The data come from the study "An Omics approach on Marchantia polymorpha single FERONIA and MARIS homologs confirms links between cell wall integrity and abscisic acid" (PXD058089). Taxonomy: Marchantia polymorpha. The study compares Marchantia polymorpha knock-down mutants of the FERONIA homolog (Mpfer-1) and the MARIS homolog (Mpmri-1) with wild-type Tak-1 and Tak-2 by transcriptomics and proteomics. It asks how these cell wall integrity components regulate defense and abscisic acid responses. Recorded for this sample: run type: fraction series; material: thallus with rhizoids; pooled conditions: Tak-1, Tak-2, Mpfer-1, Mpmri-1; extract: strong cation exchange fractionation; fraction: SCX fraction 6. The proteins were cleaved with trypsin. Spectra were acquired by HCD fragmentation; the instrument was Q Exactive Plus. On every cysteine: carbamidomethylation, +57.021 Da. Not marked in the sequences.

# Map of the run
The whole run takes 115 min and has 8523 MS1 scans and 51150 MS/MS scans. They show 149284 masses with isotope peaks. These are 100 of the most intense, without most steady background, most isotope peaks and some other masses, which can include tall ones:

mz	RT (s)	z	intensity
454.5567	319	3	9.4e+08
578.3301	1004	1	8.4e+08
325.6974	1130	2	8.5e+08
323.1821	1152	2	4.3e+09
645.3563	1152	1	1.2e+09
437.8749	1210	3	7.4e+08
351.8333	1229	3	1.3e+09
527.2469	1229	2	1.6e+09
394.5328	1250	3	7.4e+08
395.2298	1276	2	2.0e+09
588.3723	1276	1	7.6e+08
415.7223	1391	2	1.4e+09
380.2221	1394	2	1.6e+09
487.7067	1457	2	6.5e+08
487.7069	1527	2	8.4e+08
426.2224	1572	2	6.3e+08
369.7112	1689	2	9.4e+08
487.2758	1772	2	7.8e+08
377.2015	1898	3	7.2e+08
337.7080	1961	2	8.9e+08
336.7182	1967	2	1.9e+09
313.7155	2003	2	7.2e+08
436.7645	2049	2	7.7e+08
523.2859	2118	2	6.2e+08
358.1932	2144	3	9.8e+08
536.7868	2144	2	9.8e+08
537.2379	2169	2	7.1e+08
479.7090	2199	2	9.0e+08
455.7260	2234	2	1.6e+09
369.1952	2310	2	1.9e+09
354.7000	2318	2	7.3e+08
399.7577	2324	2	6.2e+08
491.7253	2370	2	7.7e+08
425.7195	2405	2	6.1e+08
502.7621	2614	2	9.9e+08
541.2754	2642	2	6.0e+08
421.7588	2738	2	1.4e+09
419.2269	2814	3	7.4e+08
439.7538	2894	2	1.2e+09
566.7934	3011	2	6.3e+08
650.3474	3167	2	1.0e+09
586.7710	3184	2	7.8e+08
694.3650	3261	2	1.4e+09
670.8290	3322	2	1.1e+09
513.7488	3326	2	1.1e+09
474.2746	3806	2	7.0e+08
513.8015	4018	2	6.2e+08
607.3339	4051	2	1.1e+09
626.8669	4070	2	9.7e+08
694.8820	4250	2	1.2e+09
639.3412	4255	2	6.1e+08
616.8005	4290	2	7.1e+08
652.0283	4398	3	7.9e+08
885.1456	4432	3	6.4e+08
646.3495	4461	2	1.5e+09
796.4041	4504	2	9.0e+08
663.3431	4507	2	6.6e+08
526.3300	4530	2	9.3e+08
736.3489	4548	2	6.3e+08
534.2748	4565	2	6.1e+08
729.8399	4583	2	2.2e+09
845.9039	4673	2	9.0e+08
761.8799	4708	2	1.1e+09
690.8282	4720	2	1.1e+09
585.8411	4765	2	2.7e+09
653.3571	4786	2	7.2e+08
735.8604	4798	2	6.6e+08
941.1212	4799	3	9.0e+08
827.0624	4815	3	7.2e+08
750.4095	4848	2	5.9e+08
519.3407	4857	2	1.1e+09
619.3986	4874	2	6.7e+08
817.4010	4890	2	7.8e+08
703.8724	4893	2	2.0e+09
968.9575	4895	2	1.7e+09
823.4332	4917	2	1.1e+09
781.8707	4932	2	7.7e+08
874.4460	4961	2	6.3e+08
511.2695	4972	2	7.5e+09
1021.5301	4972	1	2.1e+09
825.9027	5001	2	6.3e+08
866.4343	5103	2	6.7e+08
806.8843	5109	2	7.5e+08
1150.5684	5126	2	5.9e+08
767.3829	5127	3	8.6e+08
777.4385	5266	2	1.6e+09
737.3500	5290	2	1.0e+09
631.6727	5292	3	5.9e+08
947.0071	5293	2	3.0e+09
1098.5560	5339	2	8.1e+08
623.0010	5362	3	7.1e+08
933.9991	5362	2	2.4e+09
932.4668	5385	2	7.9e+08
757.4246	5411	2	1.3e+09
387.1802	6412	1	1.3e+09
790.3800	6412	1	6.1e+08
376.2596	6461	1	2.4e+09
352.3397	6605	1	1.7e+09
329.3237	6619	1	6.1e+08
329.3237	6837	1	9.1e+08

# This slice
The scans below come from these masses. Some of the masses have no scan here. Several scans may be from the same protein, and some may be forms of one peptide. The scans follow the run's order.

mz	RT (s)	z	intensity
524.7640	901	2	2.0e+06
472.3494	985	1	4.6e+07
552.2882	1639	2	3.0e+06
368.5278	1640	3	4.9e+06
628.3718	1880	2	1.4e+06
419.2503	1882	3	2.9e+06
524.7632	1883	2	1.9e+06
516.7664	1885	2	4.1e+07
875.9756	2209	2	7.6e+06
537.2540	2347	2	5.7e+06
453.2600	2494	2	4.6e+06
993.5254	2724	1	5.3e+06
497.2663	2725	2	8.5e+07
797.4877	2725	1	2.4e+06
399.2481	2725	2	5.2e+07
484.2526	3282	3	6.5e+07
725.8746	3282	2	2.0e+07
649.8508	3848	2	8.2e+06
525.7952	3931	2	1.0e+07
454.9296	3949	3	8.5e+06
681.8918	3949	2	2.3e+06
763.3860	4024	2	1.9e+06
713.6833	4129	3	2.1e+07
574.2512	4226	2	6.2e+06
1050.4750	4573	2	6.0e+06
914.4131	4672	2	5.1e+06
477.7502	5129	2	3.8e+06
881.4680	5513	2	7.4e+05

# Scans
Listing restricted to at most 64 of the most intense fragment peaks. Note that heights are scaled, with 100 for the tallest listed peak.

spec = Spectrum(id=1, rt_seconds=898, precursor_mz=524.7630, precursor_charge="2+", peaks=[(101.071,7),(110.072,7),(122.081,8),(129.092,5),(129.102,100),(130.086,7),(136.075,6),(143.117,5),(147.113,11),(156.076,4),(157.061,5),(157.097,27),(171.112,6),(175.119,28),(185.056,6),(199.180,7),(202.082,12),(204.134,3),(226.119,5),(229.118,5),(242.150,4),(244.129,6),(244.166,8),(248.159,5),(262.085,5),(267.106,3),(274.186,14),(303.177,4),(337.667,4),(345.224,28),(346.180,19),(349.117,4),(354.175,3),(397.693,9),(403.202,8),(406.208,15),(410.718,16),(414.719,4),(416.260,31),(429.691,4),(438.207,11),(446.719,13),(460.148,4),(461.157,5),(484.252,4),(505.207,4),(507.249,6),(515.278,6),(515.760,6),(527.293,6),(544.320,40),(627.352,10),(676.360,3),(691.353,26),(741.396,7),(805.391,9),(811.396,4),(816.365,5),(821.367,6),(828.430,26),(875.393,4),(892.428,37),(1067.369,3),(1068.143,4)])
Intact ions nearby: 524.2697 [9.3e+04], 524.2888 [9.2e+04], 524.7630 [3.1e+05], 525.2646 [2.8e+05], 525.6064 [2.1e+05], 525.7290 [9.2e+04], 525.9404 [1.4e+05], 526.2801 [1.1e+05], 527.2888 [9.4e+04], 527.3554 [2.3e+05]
Proposed sequence: GVSNM[Oxidation]QAAVR, probability 0.99
Source protein: GRAM domain-containing protein (AXG93_392s1190, A0A176WSL9)
Fragment ions:
imm. Q: 101.071
a2: 129.102
internal AV-CO: 143.117
b2: 157.097
internal AV: 171.112
y1: 175.119
internal SN: 202.082
b3-H2O: 226.119
internal AAV: 242.150
b3: 244.129
internal NM[Oxidation]: 262.085
y2: 274.186
y6-NH3(2+): 337.667
y3: 345.224
y6(2+): 346.180
internal SNM[Oxidation]: 349.117
y7(2+): 403.202
y8-CH4SO(2+): 414.719
y4: 416.260
y8-NH3(2+): 438.207
y8(2+): 446.719
b5: 505.207
parent-H2O(2+): 515.760
y5-NH3: 527.293
y5: 544.320
y6-CH4SO: 627.352
y6: 691.353
y7-CH4SO: 741.396
y7: 805.391
y8-CH4SO: 828.430
y8: 892.428

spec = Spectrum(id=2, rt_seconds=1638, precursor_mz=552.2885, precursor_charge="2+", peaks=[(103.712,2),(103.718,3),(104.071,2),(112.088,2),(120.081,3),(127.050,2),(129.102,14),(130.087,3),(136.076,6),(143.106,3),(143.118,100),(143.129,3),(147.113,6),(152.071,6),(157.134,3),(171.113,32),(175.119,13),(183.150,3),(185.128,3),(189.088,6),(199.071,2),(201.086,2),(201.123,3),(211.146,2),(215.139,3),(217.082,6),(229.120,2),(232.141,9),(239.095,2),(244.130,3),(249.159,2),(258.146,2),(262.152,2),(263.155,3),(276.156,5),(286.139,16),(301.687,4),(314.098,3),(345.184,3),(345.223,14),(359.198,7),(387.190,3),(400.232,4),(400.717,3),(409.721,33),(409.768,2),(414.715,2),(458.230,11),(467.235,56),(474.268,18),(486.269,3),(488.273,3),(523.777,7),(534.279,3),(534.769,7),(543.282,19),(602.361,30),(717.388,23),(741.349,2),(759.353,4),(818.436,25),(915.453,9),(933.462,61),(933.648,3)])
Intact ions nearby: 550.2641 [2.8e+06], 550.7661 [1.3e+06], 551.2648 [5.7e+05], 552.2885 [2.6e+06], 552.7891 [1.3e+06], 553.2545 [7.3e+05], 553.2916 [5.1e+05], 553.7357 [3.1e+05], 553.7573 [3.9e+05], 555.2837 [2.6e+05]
Proposed sequence: GIDTDKELGR, probability 0.99
Source protein: SnoaL-like domain-containing protein (AXG93_2265s1130, A0A176WCV1)
Fragment ions:
imm. R-NH3: 112.088
a2: 143.118
b2: 171.113
y1: 175.119
internal DT-CO: 189.088
internal DT-H2O: 199.071
internal ID-CO: 201.123
internal DT: 217.082
internal ID: 229.120
y2: 232.141
internal DK: 244.130
a3: 258.146
b3: 286.139
y5(2+): 301.687
y3: 345.223
y6(2+): 359.198
b4: 387.190
y7-H2O(2+): 400.717
y7(2+): 409.721
y8-H2O(2+): 458.230
y8(2+): 467.235
y4: 474.268
y9(2+): 523.777
parent-H2O(2+): 543.282
y5: 602.361
y6: 717.388
b7: 759.353
y7: 818.436
y8-H2O: 915.453
y8: 933.462

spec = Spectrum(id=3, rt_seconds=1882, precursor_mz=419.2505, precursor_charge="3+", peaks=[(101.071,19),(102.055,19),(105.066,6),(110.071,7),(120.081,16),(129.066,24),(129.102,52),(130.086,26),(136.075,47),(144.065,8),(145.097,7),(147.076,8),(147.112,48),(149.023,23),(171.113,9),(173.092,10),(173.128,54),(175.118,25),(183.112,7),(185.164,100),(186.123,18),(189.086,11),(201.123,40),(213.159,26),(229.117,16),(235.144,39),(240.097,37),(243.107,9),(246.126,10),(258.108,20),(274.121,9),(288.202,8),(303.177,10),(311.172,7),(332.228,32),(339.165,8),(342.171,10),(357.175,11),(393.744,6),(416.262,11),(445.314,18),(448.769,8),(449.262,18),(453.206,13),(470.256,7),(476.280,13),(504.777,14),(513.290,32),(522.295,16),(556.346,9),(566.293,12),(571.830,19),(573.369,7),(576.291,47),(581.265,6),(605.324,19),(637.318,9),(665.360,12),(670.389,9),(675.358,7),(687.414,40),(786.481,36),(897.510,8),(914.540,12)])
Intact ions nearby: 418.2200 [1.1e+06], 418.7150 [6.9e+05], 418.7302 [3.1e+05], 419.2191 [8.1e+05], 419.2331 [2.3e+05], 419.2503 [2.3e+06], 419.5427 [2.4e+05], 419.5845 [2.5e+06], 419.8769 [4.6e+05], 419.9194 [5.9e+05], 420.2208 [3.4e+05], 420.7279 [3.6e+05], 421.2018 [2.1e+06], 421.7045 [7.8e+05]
Proposed sequence: IVEQVNQIGKK, probability 0.99
Source protein: GRAM domain-containing protein (AXG93_392s1190, A0A176WSL9)
Fragment ions:
imm. Q: 101.071
imm. E: 102.055
y1-H2O: 129.102
y1-NH3: 130.086
y1: 147.112
a2: 185.164
b2: 213.159
y3: 332.228
internal VEQ-H2O: 339.165
internal VEQ: 357.175
y7(2+): 393.744
y4: 445.314
y8-NH3(2+): 449.262
b4: 470.256
y9-H2O(2+): 513.290
y9(2+): 522.295
y5-NH3: 556.346
y10(2+): 571.830
y5: 573.369
b6-H2O: 665.360
y6-NH3: 670.389
y6: 687.414
y7: 786.481
y8-NH3: 897.510
y8: 914.540
Likely also present: YVCIAGR, charge 2, m/z 419.72; its peaks: y1 175.118, y3 303.177, y4 416.262, y5 576.291, y6 675.358

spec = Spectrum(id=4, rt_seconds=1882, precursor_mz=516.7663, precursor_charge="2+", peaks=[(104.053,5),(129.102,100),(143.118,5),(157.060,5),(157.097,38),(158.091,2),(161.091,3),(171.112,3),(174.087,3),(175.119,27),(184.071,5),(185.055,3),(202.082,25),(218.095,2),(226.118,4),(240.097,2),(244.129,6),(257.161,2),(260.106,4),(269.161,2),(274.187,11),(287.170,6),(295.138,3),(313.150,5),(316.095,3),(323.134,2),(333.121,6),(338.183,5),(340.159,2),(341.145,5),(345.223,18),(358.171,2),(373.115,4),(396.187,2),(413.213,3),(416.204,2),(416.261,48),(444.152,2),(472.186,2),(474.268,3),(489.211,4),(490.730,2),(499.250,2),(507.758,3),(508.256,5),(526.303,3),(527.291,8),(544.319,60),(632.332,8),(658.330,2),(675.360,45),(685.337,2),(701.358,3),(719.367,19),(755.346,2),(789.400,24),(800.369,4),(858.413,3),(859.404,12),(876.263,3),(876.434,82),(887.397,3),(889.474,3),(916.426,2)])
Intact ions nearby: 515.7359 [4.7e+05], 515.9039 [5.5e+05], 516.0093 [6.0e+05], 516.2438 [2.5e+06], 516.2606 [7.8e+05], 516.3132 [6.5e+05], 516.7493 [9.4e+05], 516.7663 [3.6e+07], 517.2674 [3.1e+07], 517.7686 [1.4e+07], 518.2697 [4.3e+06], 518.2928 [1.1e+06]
Against scan 1, this peptide measures about 15.99 Da lighter. The peaks in common include that scan's b2, b3, y1, y2, y3, y4 and y5. Moved by the same mass, divided by the ion's charge: that scan's b5 to 489.211, y6 to 675.360, y6(2+) to 338.183, y7 to 789.400, y8 to 876.434.
Proposed sequence: GVSNMQAAVR, probability 0.99
Source protein: GRAM domain-containing protein (AXG93_392s1190, A0A176WSL9)
Fragment ions:
imm. M: 104.053
a2: 129.102
internal AV-CO: 143.118
b2: 157.097
y1-NH3: 158.091
internal AV: 171.112
internal SN-CO: 174.087
y1: 175.119
internal SN-H2O: 184.071
internal SN: 202.082
b3-H2O: 226.118
b3: 244.129
y2-NH3: 257.161
internal MQ: 260.106
y2: 274.187
internal SNM: 333.121
y6(2+): 338.183
b4-H2O: 340.159
b4-NH3: 341.145
y3: 345.223
b4: 358.171
y4: 416.261
b5-NH3: 472.186
b5: 489.211
parent-H2O(2+): 507.758
parent-NH3(2+): 508.256
y5-NH3: 527.291
y5: 544.319
y6-NH3: 658.330
y6: 675.360
y7: 789.400
b9: 858.413
y8-NH3: 859.404
y8: 876.434

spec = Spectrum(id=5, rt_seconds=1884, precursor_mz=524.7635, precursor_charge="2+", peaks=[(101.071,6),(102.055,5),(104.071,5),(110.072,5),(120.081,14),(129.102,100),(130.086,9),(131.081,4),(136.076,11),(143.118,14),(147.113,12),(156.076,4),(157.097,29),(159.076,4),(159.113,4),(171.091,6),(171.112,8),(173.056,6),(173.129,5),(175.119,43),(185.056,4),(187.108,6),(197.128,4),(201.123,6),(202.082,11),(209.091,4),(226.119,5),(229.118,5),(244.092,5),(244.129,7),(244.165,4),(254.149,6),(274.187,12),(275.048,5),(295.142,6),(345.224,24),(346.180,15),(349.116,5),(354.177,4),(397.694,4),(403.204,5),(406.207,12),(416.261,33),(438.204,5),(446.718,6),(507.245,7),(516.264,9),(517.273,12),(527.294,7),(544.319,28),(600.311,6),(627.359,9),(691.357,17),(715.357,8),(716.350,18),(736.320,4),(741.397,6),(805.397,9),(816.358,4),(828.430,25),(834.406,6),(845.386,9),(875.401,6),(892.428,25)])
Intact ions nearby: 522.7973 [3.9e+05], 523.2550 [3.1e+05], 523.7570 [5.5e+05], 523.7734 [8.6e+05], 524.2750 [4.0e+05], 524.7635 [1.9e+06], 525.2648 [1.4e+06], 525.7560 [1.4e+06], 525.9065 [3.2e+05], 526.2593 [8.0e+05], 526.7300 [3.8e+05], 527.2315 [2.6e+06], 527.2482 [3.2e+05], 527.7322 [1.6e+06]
Same precursor as scan 1, but 16 min later. The peaks in common include scan 1's y4, y5, y6, y6(2+), y7, y7(2+), y8 and y8(2+).
Proposed sequence: GVSNM[Oxidation]QAAVR, probability 0.99
Source protein: GRAM domain-containing protein (AXG93_392s1190, A0A176WSL9)
Fragment ions:
imm. Q: 101.071
a2: 129.102
internal AV-CO: 143.118
b2: 157.097
internal VS-CO: 159.113
internal AV: 171.112
y1: 175.119
internal VS: 187.108
internal SN: 202.082
b3-H2O: 226.119
b3: 244.129
y2: 274.187
y3: 345.224
y6(2+): 346.180
internal SNM[Oxidation]: 349.116
y7(2+): 403.204
y4: 416.261
y8-NH3(2+): 438.204
y8(2+): 446.718
y5-NH3: 527.294
y5: 544.319
y6-CH4SO: 627.359
y6: 691.357
y7-CH4SO: 741.397
y7: 805.397
y8-CH4SO: 828.430
y8-NH3: 875.401
y8: 892.428

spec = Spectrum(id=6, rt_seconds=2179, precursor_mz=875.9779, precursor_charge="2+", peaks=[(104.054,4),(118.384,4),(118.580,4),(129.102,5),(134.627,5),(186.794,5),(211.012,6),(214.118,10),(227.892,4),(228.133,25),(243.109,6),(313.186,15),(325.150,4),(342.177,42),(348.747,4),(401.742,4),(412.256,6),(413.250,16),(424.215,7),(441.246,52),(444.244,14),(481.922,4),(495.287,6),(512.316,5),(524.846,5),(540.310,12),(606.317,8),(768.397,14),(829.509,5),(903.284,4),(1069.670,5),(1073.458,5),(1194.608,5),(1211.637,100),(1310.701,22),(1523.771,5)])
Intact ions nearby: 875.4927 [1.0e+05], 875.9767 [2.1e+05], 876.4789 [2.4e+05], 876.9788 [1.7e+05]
Proposed sequence: VQNVVPSVNQNKPAEK, probability 0.90
Source protein: GRAM domain-containing protein (AXG93_392s1190, A0A176WSL9)
Fragment ions:
y1-H2O: 129.102
internal NV: 214.118
b2: 228.133
internal QN: 243.109
internal NVV: 313.186
b3-NH3: 325.150
b3: 342.177
a4: 413.250
b4-NH3: 424.215
b4: 441.246
y4: 444.244
a5: 512.316
b5: 540.310
y11(2+): 606.317
y11-NH3: 1194.608
y11: 1211.637
y12: 1310.701

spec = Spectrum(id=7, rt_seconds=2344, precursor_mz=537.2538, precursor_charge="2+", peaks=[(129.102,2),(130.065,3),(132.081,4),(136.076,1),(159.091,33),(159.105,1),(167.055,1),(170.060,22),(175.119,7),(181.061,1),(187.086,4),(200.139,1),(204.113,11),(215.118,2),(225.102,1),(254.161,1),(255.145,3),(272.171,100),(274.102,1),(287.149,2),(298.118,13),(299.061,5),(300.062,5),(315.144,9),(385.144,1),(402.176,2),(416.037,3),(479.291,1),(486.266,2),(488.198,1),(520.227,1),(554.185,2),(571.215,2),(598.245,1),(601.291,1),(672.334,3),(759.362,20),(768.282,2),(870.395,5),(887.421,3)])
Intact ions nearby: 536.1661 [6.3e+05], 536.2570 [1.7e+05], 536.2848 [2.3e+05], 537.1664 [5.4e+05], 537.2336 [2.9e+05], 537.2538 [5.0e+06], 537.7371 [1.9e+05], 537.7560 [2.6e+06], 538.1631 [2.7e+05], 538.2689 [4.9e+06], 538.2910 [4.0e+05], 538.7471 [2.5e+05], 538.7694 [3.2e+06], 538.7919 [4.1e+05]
Proposed sequence: WQSADVDPR, probability 0.99
Source protein: Insulin degrading enzyme (MARPO_0021s0007, A0A2R6XDF0)
Fragment ions:
imm. W: 159.091
y1: 175.119
y2-H2O: 254.161
y2-NH3: 255.145
y2: 272.171
internal SAD: 274.102
a2: 287.149
b2-NH3: 298.118
b2: 315.144
b3: 402.176
y4: 486.266
b5-NH3: 571.215
y5: 601.291
y6: 672.334
y7: 759.362
y8-NH3: 870.395
y8: 887.421

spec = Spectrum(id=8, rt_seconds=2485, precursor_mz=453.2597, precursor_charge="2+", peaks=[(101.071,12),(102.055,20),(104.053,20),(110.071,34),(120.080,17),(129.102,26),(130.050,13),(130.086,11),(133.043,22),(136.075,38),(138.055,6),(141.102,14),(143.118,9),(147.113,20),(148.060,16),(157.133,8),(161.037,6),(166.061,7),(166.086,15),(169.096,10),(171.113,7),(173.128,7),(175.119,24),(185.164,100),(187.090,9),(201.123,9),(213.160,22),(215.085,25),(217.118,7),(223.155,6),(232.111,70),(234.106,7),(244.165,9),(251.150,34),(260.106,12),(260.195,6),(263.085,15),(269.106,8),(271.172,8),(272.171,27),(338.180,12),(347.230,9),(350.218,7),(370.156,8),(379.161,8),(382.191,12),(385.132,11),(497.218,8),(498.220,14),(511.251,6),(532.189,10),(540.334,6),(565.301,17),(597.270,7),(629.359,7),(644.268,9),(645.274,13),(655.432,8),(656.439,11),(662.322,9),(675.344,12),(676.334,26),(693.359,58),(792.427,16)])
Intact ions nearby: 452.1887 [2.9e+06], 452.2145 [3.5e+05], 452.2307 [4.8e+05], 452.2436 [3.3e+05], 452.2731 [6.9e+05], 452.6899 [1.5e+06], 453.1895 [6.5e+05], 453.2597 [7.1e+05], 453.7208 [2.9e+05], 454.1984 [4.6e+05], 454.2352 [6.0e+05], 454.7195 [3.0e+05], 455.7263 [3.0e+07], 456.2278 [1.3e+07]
Proposed sequence: LVQSMSLK, probability 0.99
Source protein: Insulin degrading enzyme (MARPO_0021s0007, A0A2R6XDF0)
Fragment ions:
imm. Q: 101.071
imm. M: 104.053
y1-H2O: 129.102
y1-NH3: 130.086
y1: 147.113
a2: 185.164
b2: 213.160
y2: 260.195
y6-H2O(2+): 338.180
y3: 347.230
y5: 565.301
y6-H2O: 675.344
y6-NH3: 676.334
y6: 693.359
y7: 792.427

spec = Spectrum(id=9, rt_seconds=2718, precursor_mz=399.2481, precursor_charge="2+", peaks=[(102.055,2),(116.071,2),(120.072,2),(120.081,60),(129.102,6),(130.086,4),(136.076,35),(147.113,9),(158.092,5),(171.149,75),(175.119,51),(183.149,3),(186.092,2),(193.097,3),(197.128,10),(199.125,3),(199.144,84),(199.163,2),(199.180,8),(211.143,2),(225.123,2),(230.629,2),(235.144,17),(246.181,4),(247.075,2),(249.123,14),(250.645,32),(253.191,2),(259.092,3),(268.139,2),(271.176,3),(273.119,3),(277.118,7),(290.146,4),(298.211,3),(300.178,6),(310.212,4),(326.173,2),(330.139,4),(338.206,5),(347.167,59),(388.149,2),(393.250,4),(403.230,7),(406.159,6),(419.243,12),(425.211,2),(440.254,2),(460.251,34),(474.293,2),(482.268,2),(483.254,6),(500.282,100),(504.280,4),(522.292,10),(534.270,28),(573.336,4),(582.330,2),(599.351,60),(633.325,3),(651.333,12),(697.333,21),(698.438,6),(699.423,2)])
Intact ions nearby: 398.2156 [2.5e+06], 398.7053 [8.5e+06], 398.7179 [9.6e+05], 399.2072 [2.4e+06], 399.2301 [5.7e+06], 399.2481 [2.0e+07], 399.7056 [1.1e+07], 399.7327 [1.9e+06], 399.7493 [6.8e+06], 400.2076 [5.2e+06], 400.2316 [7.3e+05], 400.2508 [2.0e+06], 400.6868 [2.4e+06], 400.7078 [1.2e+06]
Proposed sequence: VVVPLDR, probability 0.98
Source protein: GRAM domain-containing protein (AXG93_392s1190, A0A176WSL9)
Fragment ions:
y1-NH3: 158.092
a2: 171.149
y1: 175.119
internal PL-CO: 183.149
internal VP: 197.128
b2: 199.144
internal PL: 211.143
y4(2+): 250.645
y2-NH3: 273.119
y2: 290.146
b3: 298.211
y5(2+): 300.178
internal VPL: 310.212
internal PLD: 326.173
y3: 403.230
y4-H2O: 482.268
y4-NH3: 483.254
y4: 500.282
y5-NH3: 582.330
y5: 599.351

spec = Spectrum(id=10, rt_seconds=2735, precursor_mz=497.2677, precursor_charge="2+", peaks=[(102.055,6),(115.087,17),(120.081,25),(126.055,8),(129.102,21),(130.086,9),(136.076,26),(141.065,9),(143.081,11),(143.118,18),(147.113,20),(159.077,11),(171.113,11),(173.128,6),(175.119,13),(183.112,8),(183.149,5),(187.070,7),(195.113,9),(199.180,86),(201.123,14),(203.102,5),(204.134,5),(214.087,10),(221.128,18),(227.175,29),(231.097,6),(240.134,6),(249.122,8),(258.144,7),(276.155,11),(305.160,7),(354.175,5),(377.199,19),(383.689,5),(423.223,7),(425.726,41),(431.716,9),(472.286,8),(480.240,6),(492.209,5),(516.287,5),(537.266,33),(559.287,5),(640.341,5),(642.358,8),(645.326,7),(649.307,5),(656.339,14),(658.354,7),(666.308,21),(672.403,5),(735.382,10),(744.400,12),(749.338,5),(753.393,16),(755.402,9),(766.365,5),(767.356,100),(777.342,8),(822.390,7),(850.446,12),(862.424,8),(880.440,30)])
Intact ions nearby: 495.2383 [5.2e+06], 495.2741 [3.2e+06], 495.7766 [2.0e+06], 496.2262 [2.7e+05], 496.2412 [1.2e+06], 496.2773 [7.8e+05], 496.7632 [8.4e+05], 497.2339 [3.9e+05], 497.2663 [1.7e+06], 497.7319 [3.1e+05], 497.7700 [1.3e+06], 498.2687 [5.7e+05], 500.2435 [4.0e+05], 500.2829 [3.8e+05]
Proposed sequence: ILTEGGFEK, probability 0.99
Source protein: GRAM domain-containing protein (AXG93_392s1190, A0A176WSL9)
Fragment ions:
imm. E: 102.055
imm. F: 120.081
y1-H2O: 129.102
y1-NH3: 130.086
y1: 147.113
internal EG-CO: 159.077
internal EG: 187.070
a2: 199.180
internal TE-CO: 203.102
b2: 227.175
internal TE: 231.097
y2-H2O: 258.144
y2: 276.155
y3: 423.223
y8-H2O(2+): 431.716
y4: 480.240
y5: 537.266
y6: 666.308
y7: 767.356
y8-H2O: 862.424
y8: 880.440

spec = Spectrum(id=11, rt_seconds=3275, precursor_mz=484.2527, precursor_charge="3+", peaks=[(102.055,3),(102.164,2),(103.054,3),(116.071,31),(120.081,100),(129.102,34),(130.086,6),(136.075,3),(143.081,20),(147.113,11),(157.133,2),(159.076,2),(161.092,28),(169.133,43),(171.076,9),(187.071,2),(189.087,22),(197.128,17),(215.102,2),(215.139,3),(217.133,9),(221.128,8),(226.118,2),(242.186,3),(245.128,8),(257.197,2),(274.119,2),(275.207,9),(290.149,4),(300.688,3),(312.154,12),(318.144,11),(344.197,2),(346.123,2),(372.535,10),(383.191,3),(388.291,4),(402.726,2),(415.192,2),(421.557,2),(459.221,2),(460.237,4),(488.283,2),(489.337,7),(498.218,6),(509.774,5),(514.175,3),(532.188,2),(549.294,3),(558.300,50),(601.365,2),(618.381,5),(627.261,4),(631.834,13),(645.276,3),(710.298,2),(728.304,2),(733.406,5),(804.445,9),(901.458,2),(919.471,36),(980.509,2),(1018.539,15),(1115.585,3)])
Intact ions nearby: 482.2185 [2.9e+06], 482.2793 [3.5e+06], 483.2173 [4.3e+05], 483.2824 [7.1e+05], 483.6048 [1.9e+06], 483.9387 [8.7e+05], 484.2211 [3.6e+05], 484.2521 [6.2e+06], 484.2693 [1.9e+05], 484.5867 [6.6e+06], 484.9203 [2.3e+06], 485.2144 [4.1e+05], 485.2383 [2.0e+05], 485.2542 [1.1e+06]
Proposed sequence: STFPVDADETLKK, probability 0.99
Source protein: GRAM domain-containing protein (AXG93_392s1190, A0A176WSL9)
Fragment ions:
imm. E: 102.055
imm. F: 120.081
y1-H2O: 129.102
y1-NH3: 130.086
y1: 147.113
internal DA-CO: 159.076
a2: 161.092
internal PV-CO: 169.133
b2-H2O: 171.076
internal DA: 187.071
b2: 189.087
internal PV: 197.128
internal VD: 215.102
internal TL: 215.139
internal FP-CO: 217.133
internal LK: 242.186
internal FP: 245.128
y2-H2O: 257.197
y2: 275.207
y5-H2O(2+): 300.688
internal PVD: 312.154
b3-H2O: 318.144
internal FPV: 344.197
internal DET: 346.123
y10(3+): 372.535
internal PVDA: 383.191
y3: 388.291
y7(2+): 402.726
b4-H2O: 415.192
y11(3+): 421.557
internal FPVD: 459.221
y8(2+): 460.237
y4: 489.337
internal PVDAD: 498.218
y9(2+): 509.774
y10-H2O(2+): 549.294
y10(2+): 558.300
y5: 618.381
internal PVDADE: 627.261
y11(2+): 631.834
y6: 733.406
y7: 804.445
y8-H2O: 901.458
y8: 919.471
y9: 1018.539
y10: 1115.585

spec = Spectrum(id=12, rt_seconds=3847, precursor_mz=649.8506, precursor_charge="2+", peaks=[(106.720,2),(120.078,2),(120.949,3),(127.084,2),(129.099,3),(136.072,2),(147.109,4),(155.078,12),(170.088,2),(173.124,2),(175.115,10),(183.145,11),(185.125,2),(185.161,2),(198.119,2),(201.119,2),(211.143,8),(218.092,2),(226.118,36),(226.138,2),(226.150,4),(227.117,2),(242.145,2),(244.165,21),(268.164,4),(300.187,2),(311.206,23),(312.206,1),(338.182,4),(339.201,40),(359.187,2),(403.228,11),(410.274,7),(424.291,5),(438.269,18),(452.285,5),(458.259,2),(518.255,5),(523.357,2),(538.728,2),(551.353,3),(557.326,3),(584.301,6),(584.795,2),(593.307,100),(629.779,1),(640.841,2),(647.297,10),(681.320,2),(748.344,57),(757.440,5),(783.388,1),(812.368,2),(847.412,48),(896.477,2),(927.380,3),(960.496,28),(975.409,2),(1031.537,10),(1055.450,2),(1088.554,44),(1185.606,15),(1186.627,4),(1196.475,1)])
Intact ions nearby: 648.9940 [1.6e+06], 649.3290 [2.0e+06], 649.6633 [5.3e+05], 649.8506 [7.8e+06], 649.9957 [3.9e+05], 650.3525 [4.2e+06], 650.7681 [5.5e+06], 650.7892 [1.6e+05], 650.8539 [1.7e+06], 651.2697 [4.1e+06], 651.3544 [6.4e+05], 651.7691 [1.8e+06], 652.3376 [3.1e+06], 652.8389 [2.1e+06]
Proposed sequence: IPGALVTEDVER, probability 0.99
Source protein: Uncharacterized protein (Mp_1g24350, A0AAF6ATT1)
Fragment ions:
b2: 211.143
internal PGA: 226.118
b3: 268.164
a4: 311.206
b4: 339.201
y3: 403.228
a5: 424.291
internal PGALV: 438.269
b5: 452.285
y4: 518.255
a6: 523.357
b6: 551.353
y11-H2O(2+): 584.301
y11-NH3(2+): 584.795
y11(2+): 593.307
parent-H2O(2+): 640.841
y5: 647.297
y6: 748.344
y7: 847.412
y8: 960.496
y9: 1031.537
y10: 1088.554
y11: 1185.606

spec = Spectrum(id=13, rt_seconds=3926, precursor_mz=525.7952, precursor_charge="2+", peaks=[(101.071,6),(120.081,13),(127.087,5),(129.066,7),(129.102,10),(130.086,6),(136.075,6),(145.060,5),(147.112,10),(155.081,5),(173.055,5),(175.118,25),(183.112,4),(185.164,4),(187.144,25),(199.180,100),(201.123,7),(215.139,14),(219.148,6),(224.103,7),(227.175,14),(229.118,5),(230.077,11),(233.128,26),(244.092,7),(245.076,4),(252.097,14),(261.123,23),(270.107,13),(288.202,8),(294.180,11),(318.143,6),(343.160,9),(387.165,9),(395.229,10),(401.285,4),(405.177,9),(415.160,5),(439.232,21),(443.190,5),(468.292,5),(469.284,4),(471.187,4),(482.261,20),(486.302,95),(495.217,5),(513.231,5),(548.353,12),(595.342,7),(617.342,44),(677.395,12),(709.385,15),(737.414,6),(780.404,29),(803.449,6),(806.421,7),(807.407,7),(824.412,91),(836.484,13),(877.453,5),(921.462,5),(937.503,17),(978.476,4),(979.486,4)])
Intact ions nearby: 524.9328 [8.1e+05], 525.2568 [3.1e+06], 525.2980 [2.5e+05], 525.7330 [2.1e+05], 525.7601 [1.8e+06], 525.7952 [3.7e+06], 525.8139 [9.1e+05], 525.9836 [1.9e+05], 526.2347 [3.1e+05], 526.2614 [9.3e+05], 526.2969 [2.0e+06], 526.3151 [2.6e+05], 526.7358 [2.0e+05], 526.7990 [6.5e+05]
Proposed sequence: LIDNISTFK, probability 0.99
Source protein: Insulin degrading enzyme (MARPO_0021s0007, A0A2R6XDF0)
Fragment ions:
imm. F: 120.081
y1-H2O: 129.102
y1-NH3: 130.086
y1: 147.112
a2: 199.180
b2: 227.175
y2: 294.180
internal IDN: 343.160
y3: 395.229
y4: 482.261
y5: 595.342
y6: 709.385
y7: 824.412
y8: 937.503
Likely also present: DGPYMPTLR, charge 2, m/z 525.26; its peaks: b2 173.055, y1 175.118, b3 270.107, y2 288.202, y4 486.302, y5 617.342, y6 780.404, y7 877.453

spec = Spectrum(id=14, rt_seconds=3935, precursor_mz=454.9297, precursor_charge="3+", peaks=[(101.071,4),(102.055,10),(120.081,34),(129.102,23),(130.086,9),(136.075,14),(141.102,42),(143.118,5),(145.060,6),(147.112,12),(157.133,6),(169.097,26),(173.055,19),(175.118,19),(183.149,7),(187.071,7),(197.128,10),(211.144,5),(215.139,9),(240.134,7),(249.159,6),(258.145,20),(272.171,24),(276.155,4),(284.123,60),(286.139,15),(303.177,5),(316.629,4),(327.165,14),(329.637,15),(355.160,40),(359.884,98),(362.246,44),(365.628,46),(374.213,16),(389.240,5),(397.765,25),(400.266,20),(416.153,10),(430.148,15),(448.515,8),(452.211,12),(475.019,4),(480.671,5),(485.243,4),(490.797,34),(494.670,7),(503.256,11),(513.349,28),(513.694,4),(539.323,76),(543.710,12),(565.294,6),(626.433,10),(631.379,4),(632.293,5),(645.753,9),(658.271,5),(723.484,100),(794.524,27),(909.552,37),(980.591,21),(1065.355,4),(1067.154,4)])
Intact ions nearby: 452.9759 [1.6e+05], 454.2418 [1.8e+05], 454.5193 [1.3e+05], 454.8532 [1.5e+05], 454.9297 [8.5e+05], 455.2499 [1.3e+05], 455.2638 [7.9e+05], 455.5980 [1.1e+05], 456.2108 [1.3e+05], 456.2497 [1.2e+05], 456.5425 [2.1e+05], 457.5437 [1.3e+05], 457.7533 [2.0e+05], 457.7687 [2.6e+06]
Proposed sequence: DGLPADAPILKPR, probability 0.99
Source protein: Insulin degrading enzyme (MARPO_0021s0007, A0A2R6XDF0)
Fragment ions:
internal PA-CO: 141.102
a2: 145.060
internal PA: 169.097
b2: 173.055
y1: 175.118
internal LP-CO: 183.149
internal AD: 187.071
internal LP: 211.144
a3: 258.145
y2: 272.171
internal PAD: 284.123
b3: 286.139
internal PADA: 355.160
y10(3+): 359.884
y6(2+): 362.246
y7(2+): 397.765
y3: 400.266
internal PADAP: 452.211
y9(2+): 490.797
y4: 513.349
y10(2+): 539.323
internal PADAPI: 565.294
y5: 626.433
y6: 723.484
y7: 794.524
y8: 909.552
y9: 980.591

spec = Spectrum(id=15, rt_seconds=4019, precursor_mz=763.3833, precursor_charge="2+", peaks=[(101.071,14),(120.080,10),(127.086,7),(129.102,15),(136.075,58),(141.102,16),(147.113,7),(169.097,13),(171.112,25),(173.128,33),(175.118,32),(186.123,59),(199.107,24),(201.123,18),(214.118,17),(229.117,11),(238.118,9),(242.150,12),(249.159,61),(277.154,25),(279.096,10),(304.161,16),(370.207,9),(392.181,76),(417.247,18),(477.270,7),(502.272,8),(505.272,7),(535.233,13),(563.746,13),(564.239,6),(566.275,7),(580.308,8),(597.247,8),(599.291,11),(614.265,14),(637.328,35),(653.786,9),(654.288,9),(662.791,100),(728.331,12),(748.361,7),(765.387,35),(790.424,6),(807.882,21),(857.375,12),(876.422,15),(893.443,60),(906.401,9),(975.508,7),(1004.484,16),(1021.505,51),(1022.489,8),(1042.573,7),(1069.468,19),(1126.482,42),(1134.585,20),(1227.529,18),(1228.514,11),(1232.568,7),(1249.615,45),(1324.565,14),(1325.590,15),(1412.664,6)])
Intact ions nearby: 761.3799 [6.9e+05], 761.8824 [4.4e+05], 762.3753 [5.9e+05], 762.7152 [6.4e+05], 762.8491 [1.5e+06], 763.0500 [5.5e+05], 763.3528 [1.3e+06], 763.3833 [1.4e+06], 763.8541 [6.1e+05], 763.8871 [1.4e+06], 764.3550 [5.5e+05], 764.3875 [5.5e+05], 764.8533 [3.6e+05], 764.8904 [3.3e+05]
Proposed sequence: LYDLQQQGYIER, probability 0.99
Source protein: EF-hand domain-containing protein (MARPO_0015s0061, A0A2R6XGL4)
Fragment ions:
imm. Q: 101.071
imm. Y: 136.075
y1: 175.118
internal DL: 229.117
internal LQ: 242.150
a2: 249.159
b2: 277.154
internal YD: 279.096
y2: 304.161
internal LQQ: 370.207
b3: 392.181
y3: 417.247
y4: 580.308
y5: 637.328
y6-NH3: 748.361
y6: 765.387
y7-NH3: 876.422
y7: 893.443
y8-NH3: 1004.484
y8: 1021.505
y9: 1134.585
y10: 1249.615
y11: 1412.664
Likely also present: SIPTGPDEEFNYR, charge 2, m/z 762.85; its peaks: b2 201.123, y4 599.291, y5 728.331, y6 857.375, y9 1126.482, y10 1227.529

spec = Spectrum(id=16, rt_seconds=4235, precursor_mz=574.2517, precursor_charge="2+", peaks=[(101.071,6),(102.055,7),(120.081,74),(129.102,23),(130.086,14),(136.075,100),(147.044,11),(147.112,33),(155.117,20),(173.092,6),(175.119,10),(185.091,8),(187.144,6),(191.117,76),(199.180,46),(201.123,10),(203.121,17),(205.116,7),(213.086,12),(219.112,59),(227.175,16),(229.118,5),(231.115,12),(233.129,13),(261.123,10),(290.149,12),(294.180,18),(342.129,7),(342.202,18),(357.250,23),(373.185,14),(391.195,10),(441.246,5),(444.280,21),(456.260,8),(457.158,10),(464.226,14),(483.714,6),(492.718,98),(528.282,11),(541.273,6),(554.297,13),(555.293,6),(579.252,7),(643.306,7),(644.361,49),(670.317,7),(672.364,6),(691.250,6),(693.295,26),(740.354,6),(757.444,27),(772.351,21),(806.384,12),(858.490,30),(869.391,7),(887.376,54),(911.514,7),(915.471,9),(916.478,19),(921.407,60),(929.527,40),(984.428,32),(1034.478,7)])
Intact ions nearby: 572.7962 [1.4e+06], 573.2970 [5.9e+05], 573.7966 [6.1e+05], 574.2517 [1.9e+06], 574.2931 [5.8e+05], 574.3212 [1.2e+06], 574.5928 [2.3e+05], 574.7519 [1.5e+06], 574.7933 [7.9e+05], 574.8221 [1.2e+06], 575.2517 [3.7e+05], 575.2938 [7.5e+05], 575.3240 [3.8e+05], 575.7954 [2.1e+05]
Proposed sequence: YPDEDSFFK, probability 0.99
Source protein: Insulin degrading enzyme (MARPO_0021s0007, A0A2R6XDF0)
Fragment ions:
imm. E: 102.055
imm. F: 120.081
y1-H2O: 129.102
y1-NH3: 130.086
imm. Y: 136.075
y1: 147.112
a2: 233.129
b2: 261.123
y2: 294.180
internal PDE: 342.129
y3: 441.246
internal PDED: 457.158
y8-H2O(2+): 483.714
y8(2+): 492.718
y4: 528.282
y5: 643.306
y6: 772.351
y7: 887.376
y8: 984.428
Likely also present: AFATIAESPLK, charge 2, m/z 574.32; its peaks: b2 219.112, b3 290.149, y3 357.250, b4 391.195, y4 444.280, y6 644.361, y7 757.444, y8 858.490, y9 929.527

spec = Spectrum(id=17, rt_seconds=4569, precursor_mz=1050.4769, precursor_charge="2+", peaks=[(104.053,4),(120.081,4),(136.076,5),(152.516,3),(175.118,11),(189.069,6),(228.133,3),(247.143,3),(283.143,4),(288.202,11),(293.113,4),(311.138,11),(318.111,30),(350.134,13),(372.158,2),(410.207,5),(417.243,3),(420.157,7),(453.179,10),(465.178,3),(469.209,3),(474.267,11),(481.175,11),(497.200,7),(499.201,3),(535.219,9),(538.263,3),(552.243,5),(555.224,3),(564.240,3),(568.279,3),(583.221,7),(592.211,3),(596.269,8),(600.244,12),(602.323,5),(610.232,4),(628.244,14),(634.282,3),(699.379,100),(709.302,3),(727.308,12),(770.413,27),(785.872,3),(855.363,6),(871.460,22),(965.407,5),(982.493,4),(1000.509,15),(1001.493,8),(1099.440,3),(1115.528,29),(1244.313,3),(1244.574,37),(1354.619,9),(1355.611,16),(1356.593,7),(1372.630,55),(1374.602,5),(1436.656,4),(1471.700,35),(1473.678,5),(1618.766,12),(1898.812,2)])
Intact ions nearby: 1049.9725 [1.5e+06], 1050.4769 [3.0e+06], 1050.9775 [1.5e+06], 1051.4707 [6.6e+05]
Proposed sequence: MGEYFVQEDETAPGAGEIR selected as M+1, probability 0.99
Source protein: SnoaL-like domain-containing protein (AXG93_2265s1130, A0A176WCV1)
Fragment ions:
imm. M: 104.053
imm. F: 120.081
imm. Y: 136.076
y1: 175.118
b2: 189.069
internal VQ: 228.133
internal FV: 247.143
internal YF-CO: 283.143
y2: 288.202
internal EY: 293.113
internal YF: 311.138
b3: 318.111
internal GEY: 350.134
internal YFV: 410.207
y3: 417.243
a4: 453.179
y4: 474.267
b4: 481.175
internal GEYF: 497.200
internal YFVQ: 538.263
a5: 600.244
y6: 602.323
b5-H2O: 610.232
b5: 628.244
y7: 699.379
b6-H2O: 709.302
b6: 727.308
y8: 770.413
b7: 855.363
y9: 871.460
y10-H2O: 982.493
y10: 1000.509
b9: 1099.440
y11: 1115.528
y12: 1244.574
y13-H2O: 1354.619
y13-NH3: 1355.611
y13: 1372.630
y14: 1471.700
y15: 1618.766

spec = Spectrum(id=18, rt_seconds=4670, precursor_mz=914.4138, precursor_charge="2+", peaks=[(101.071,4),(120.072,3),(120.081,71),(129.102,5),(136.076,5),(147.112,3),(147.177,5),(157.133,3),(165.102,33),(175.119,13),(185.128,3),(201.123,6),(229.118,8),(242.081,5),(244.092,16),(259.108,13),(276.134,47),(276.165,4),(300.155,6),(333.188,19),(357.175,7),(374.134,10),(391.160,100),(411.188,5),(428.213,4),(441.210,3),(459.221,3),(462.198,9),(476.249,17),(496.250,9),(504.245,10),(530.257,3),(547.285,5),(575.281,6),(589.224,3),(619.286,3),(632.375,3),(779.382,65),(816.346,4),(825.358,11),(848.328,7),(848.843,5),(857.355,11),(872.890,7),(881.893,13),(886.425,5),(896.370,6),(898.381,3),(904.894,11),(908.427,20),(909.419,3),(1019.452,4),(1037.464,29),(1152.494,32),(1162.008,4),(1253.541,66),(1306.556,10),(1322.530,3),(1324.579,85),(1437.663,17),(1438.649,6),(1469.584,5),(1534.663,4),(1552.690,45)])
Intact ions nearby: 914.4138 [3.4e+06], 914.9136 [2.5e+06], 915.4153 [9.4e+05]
Proposed sequence: FQDIATDEEPWYGTR, probability 0.99
Source protein: Insulin degrading enzyme (MARPO_0021s0007, A0A2R6XDF0)
Fragment ions:
imm. Q: 101.071
imm. F: 120.081
imm. Y: 136.076
internal IA-CO: 157.133
y1: 175.119
internal IA: 185.128
internal DI-CO: 201.123
internal DI: 229.118
internal QD: 244.092
b2-NH3: 259.108
b2: 276.134
y2: 276.165
internal DIA: 300.155
y3: 333.188
internal QDI: 357.175
b3-NH3: 374.134
b3: 391.160
internal QDIA: 428.213
a4: 476.249
y4: 496.250
b4: 504.245
a5: 547.285
b5: 575.281
y6: 779.382
y7: 908.427
y8-H2O: 1019.452
y8: 1037.464
y9: 1152.494
y10: 1253.541
y11-H2O: 1306.556
y11: 1324.579
y12: 1437.663

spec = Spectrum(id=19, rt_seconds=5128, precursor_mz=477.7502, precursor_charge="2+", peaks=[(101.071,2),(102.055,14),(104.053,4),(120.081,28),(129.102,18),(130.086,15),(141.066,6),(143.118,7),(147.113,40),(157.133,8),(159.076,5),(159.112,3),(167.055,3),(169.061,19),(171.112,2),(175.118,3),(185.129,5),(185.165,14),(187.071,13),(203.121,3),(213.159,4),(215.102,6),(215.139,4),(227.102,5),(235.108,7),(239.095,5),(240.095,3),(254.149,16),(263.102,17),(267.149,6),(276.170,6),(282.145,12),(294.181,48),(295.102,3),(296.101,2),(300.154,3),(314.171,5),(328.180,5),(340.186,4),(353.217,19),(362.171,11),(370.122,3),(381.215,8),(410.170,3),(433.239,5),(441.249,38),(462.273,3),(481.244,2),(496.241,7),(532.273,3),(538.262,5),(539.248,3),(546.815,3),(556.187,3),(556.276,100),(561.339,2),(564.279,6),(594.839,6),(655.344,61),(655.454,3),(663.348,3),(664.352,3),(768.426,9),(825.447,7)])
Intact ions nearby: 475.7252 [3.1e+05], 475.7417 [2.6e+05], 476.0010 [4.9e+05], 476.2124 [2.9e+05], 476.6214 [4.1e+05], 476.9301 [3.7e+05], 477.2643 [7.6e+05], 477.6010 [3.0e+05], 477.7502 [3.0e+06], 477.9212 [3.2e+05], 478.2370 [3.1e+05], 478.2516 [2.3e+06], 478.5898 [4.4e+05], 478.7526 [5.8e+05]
Proposed sequence: EGLVDFFK, probability 0.99
Source protein: Insulin degrading enzyme (MARPO_0021s0007, A0A2R6XDF0)
Fragment ions:
a1: 102.055
imm. F: 120.081
y1-H2O: 129.102
y1-NH3: 130.086
internal GL-CO: 143.118
y1: 147.113
a2: 159.076
b2-H2O: 169.061
internal GL: 171.112
internal LV-CO: 185.165
b2: 187.071
internal LV: 213.159
internal VD: 215.102
internal DF-CO: 235.108
internal DF: 263.102
y2-H2O: 276.170
b3-H2O: 282.145
y2: 294.181
b3: 300.154
internal VDF: 362.171
b4-H2O: 381.215
internal DFF: 410.170
y3: 441.249
b5-H2O: 496.241
y4-H2O: 538.262
y4-NH3: 539.248
y4: 556.276
y5: 655.344
y6: 768.426
y7: 825.447

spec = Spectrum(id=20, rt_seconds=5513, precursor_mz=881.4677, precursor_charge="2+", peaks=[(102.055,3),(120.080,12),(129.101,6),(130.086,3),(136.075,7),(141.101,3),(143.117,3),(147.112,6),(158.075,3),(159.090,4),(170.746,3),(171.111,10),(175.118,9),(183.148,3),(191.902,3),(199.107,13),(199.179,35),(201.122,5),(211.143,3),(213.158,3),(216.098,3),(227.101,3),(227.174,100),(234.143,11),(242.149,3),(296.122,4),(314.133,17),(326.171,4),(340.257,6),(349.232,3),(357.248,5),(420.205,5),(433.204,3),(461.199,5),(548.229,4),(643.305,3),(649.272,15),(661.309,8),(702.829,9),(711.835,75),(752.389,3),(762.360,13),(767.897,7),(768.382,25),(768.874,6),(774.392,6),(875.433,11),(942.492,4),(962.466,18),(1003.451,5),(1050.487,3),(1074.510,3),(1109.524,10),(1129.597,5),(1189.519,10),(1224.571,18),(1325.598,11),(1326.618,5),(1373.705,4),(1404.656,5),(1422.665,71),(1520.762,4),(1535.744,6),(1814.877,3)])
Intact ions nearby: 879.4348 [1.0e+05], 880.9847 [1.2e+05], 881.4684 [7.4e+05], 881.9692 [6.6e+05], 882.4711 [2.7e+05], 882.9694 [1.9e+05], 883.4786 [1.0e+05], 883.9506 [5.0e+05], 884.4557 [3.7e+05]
Proposed sequence: LLIPTDFSLINDADSK, probability 0.99
Source protein: Insulin degrading enzyme (MARPO_0021s0007, A0A2R6XDF0)
Fragment ions:
imm. F: 120.080
y1-H2O: 129.101
y1-NH3: 130.086
y1: 147.112
internal PT-CO: 171.111
internal IP-CO: 183.148
internal PT: 199.107
a2: 199.179
internal SL: 201.122
internal IP: 211.143
b2: 227.174
y2: 234.143
internal PTD-H2O: 296.122
internal PTD: 314.133
b3: 340.257
y4: 420.205
internal PTDF: 461.199
internal PTDFS: 548.229
y6: 649.272
internal PTDFSL: 661.309
y13-H2O(2+): 702.829
y13(2+): 711.835
y7: 762.360
y14(2+): 768.382
y8: 875.433
y9: 962.466
y11: 1224.571
y12: 1325.598
y13-H2O: 1404.656
y13: 1422.665
y14: 1535.744

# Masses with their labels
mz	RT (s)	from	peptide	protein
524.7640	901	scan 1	GVSNM[Oxidation]QAAVR	GRAM domain-containing protein (A0A176WSL9)
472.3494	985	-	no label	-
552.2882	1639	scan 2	GIDTDKELGR	SnoaL-like domain-containing protein (A0A176WCV1)
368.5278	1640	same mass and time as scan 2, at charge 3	GIDTDKELGR	SnoaL-like domain-containing protein (A0A176WCV1)
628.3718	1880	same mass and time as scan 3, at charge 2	IVEQVNQIGKK	GRAM domain-containing protein (A0A176WSL9)
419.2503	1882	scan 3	IVEQVNQIGKK	GRAM domain-containing protein (A0A176WSL9)
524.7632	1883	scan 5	GVSNM[Oxidation]QAAVR	GRAM domain-containing protein (A0A176WSL9)
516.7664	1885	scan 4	GVSNMQAAVR	GRAM domain-containing protein (A0A176WSL9)
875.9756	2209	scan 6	VQNVVPSVNQNKPAEK	GRAM domain-containing protein (A0A176WSL9)
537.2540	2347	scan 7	WQSADVDPR	Insulin degrading enzyme (A0A2R6XDF0)
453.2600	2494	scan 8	LVQSMSLK	Insulin degrading enzyme (A0A2R6XDF0)
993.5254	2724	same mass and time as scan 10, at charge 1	ILTEGGFEK	GRAM domain-containing protein (A0A176WSL9)
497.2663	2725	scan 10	ILTEGGFEK	GRAM domain-containing protein (A0A176WSL9)
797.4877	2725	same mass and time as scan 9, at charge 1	VVVPLDR	GRAM domain-containing protein (A0A176WSL9)
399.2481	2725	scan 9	VVVPLDR	GRAM domain-containing protein (A0A176WSL9)
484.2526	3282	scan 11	STFPVDADETLKK	GRAM domain-containing protein (A0A176WSL9)
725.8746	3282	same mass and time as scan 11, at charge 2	STFPVDADETLKK	GRAM domain-containing protein (A0A176WSL9)
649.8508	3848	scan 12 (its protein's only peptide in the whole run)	IPGALVTEDVER	Uncharacterized protein (A0AAF6ATT1) (rests on one peptide)
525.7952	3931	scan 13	LIDNISTFK	Insulin degrading enzyme (A0A2R6XDF0)
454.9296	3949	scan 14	DGLPADAPILKPR	Insulin degrading enzyme (A0A2R6XDF0)
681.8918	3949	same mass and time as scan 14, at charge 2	DGLPADAPILKPR	Insulin degrading enzyme (A0A2R6XDF0)
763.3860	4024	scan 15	LYDLQQQGYIER	EF-hand domain-containing protein (A0A2R6XGL4)
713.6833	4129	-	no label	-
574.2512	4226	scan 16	YPDEDSFFK	Insulin degrading enzyme (A0A2R6XDF0)
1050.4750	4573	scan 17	MGEYFVQEDETAPGAGEIR selected as M+1	SnoaL-like domain-containing protein (A0A176WCV1)
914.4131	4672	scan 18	FQDIATDEEPWYGTR	Insulin degrading enzyme (A0A2R6XDF0)
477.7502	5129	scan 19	EGLVDFFK	Insulin degrading enzyme (A0A2R6XDF0)
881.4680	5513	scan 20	LLIPTDFSLINDADSK	Insulin degrading enzyme (A0A2R6XDF0)

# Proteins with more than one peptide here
- Scans 1, 3, 4, 5, 6, 9, 10 and 11: 6 peptides of GRAM domain-containing protein (AXG93_392s1190, A0A176WSL9). These scans cover residues 126-136, 168-176, 180-192, 240-262 and 285-294 of its 331 residues.
- Scans 2 and 17: 2 peptides of SnoaL-like domain-containing protein (AXG93_2265s1130, A0A176WCV1). These scans cover residues 32-41 and 101-119 of its 200 residues.
- Scans 7, 8, 13, 14, 16, 18, 19 and 20: 8 peptides of Insulin degrading enzyme (MARPO_0021s0007, A0A2R6XDF0). These scans cover residues 11-31, 94-102, 458-472, 486-494, 502-517, 912-919 and 987-995 of its 1013 residues.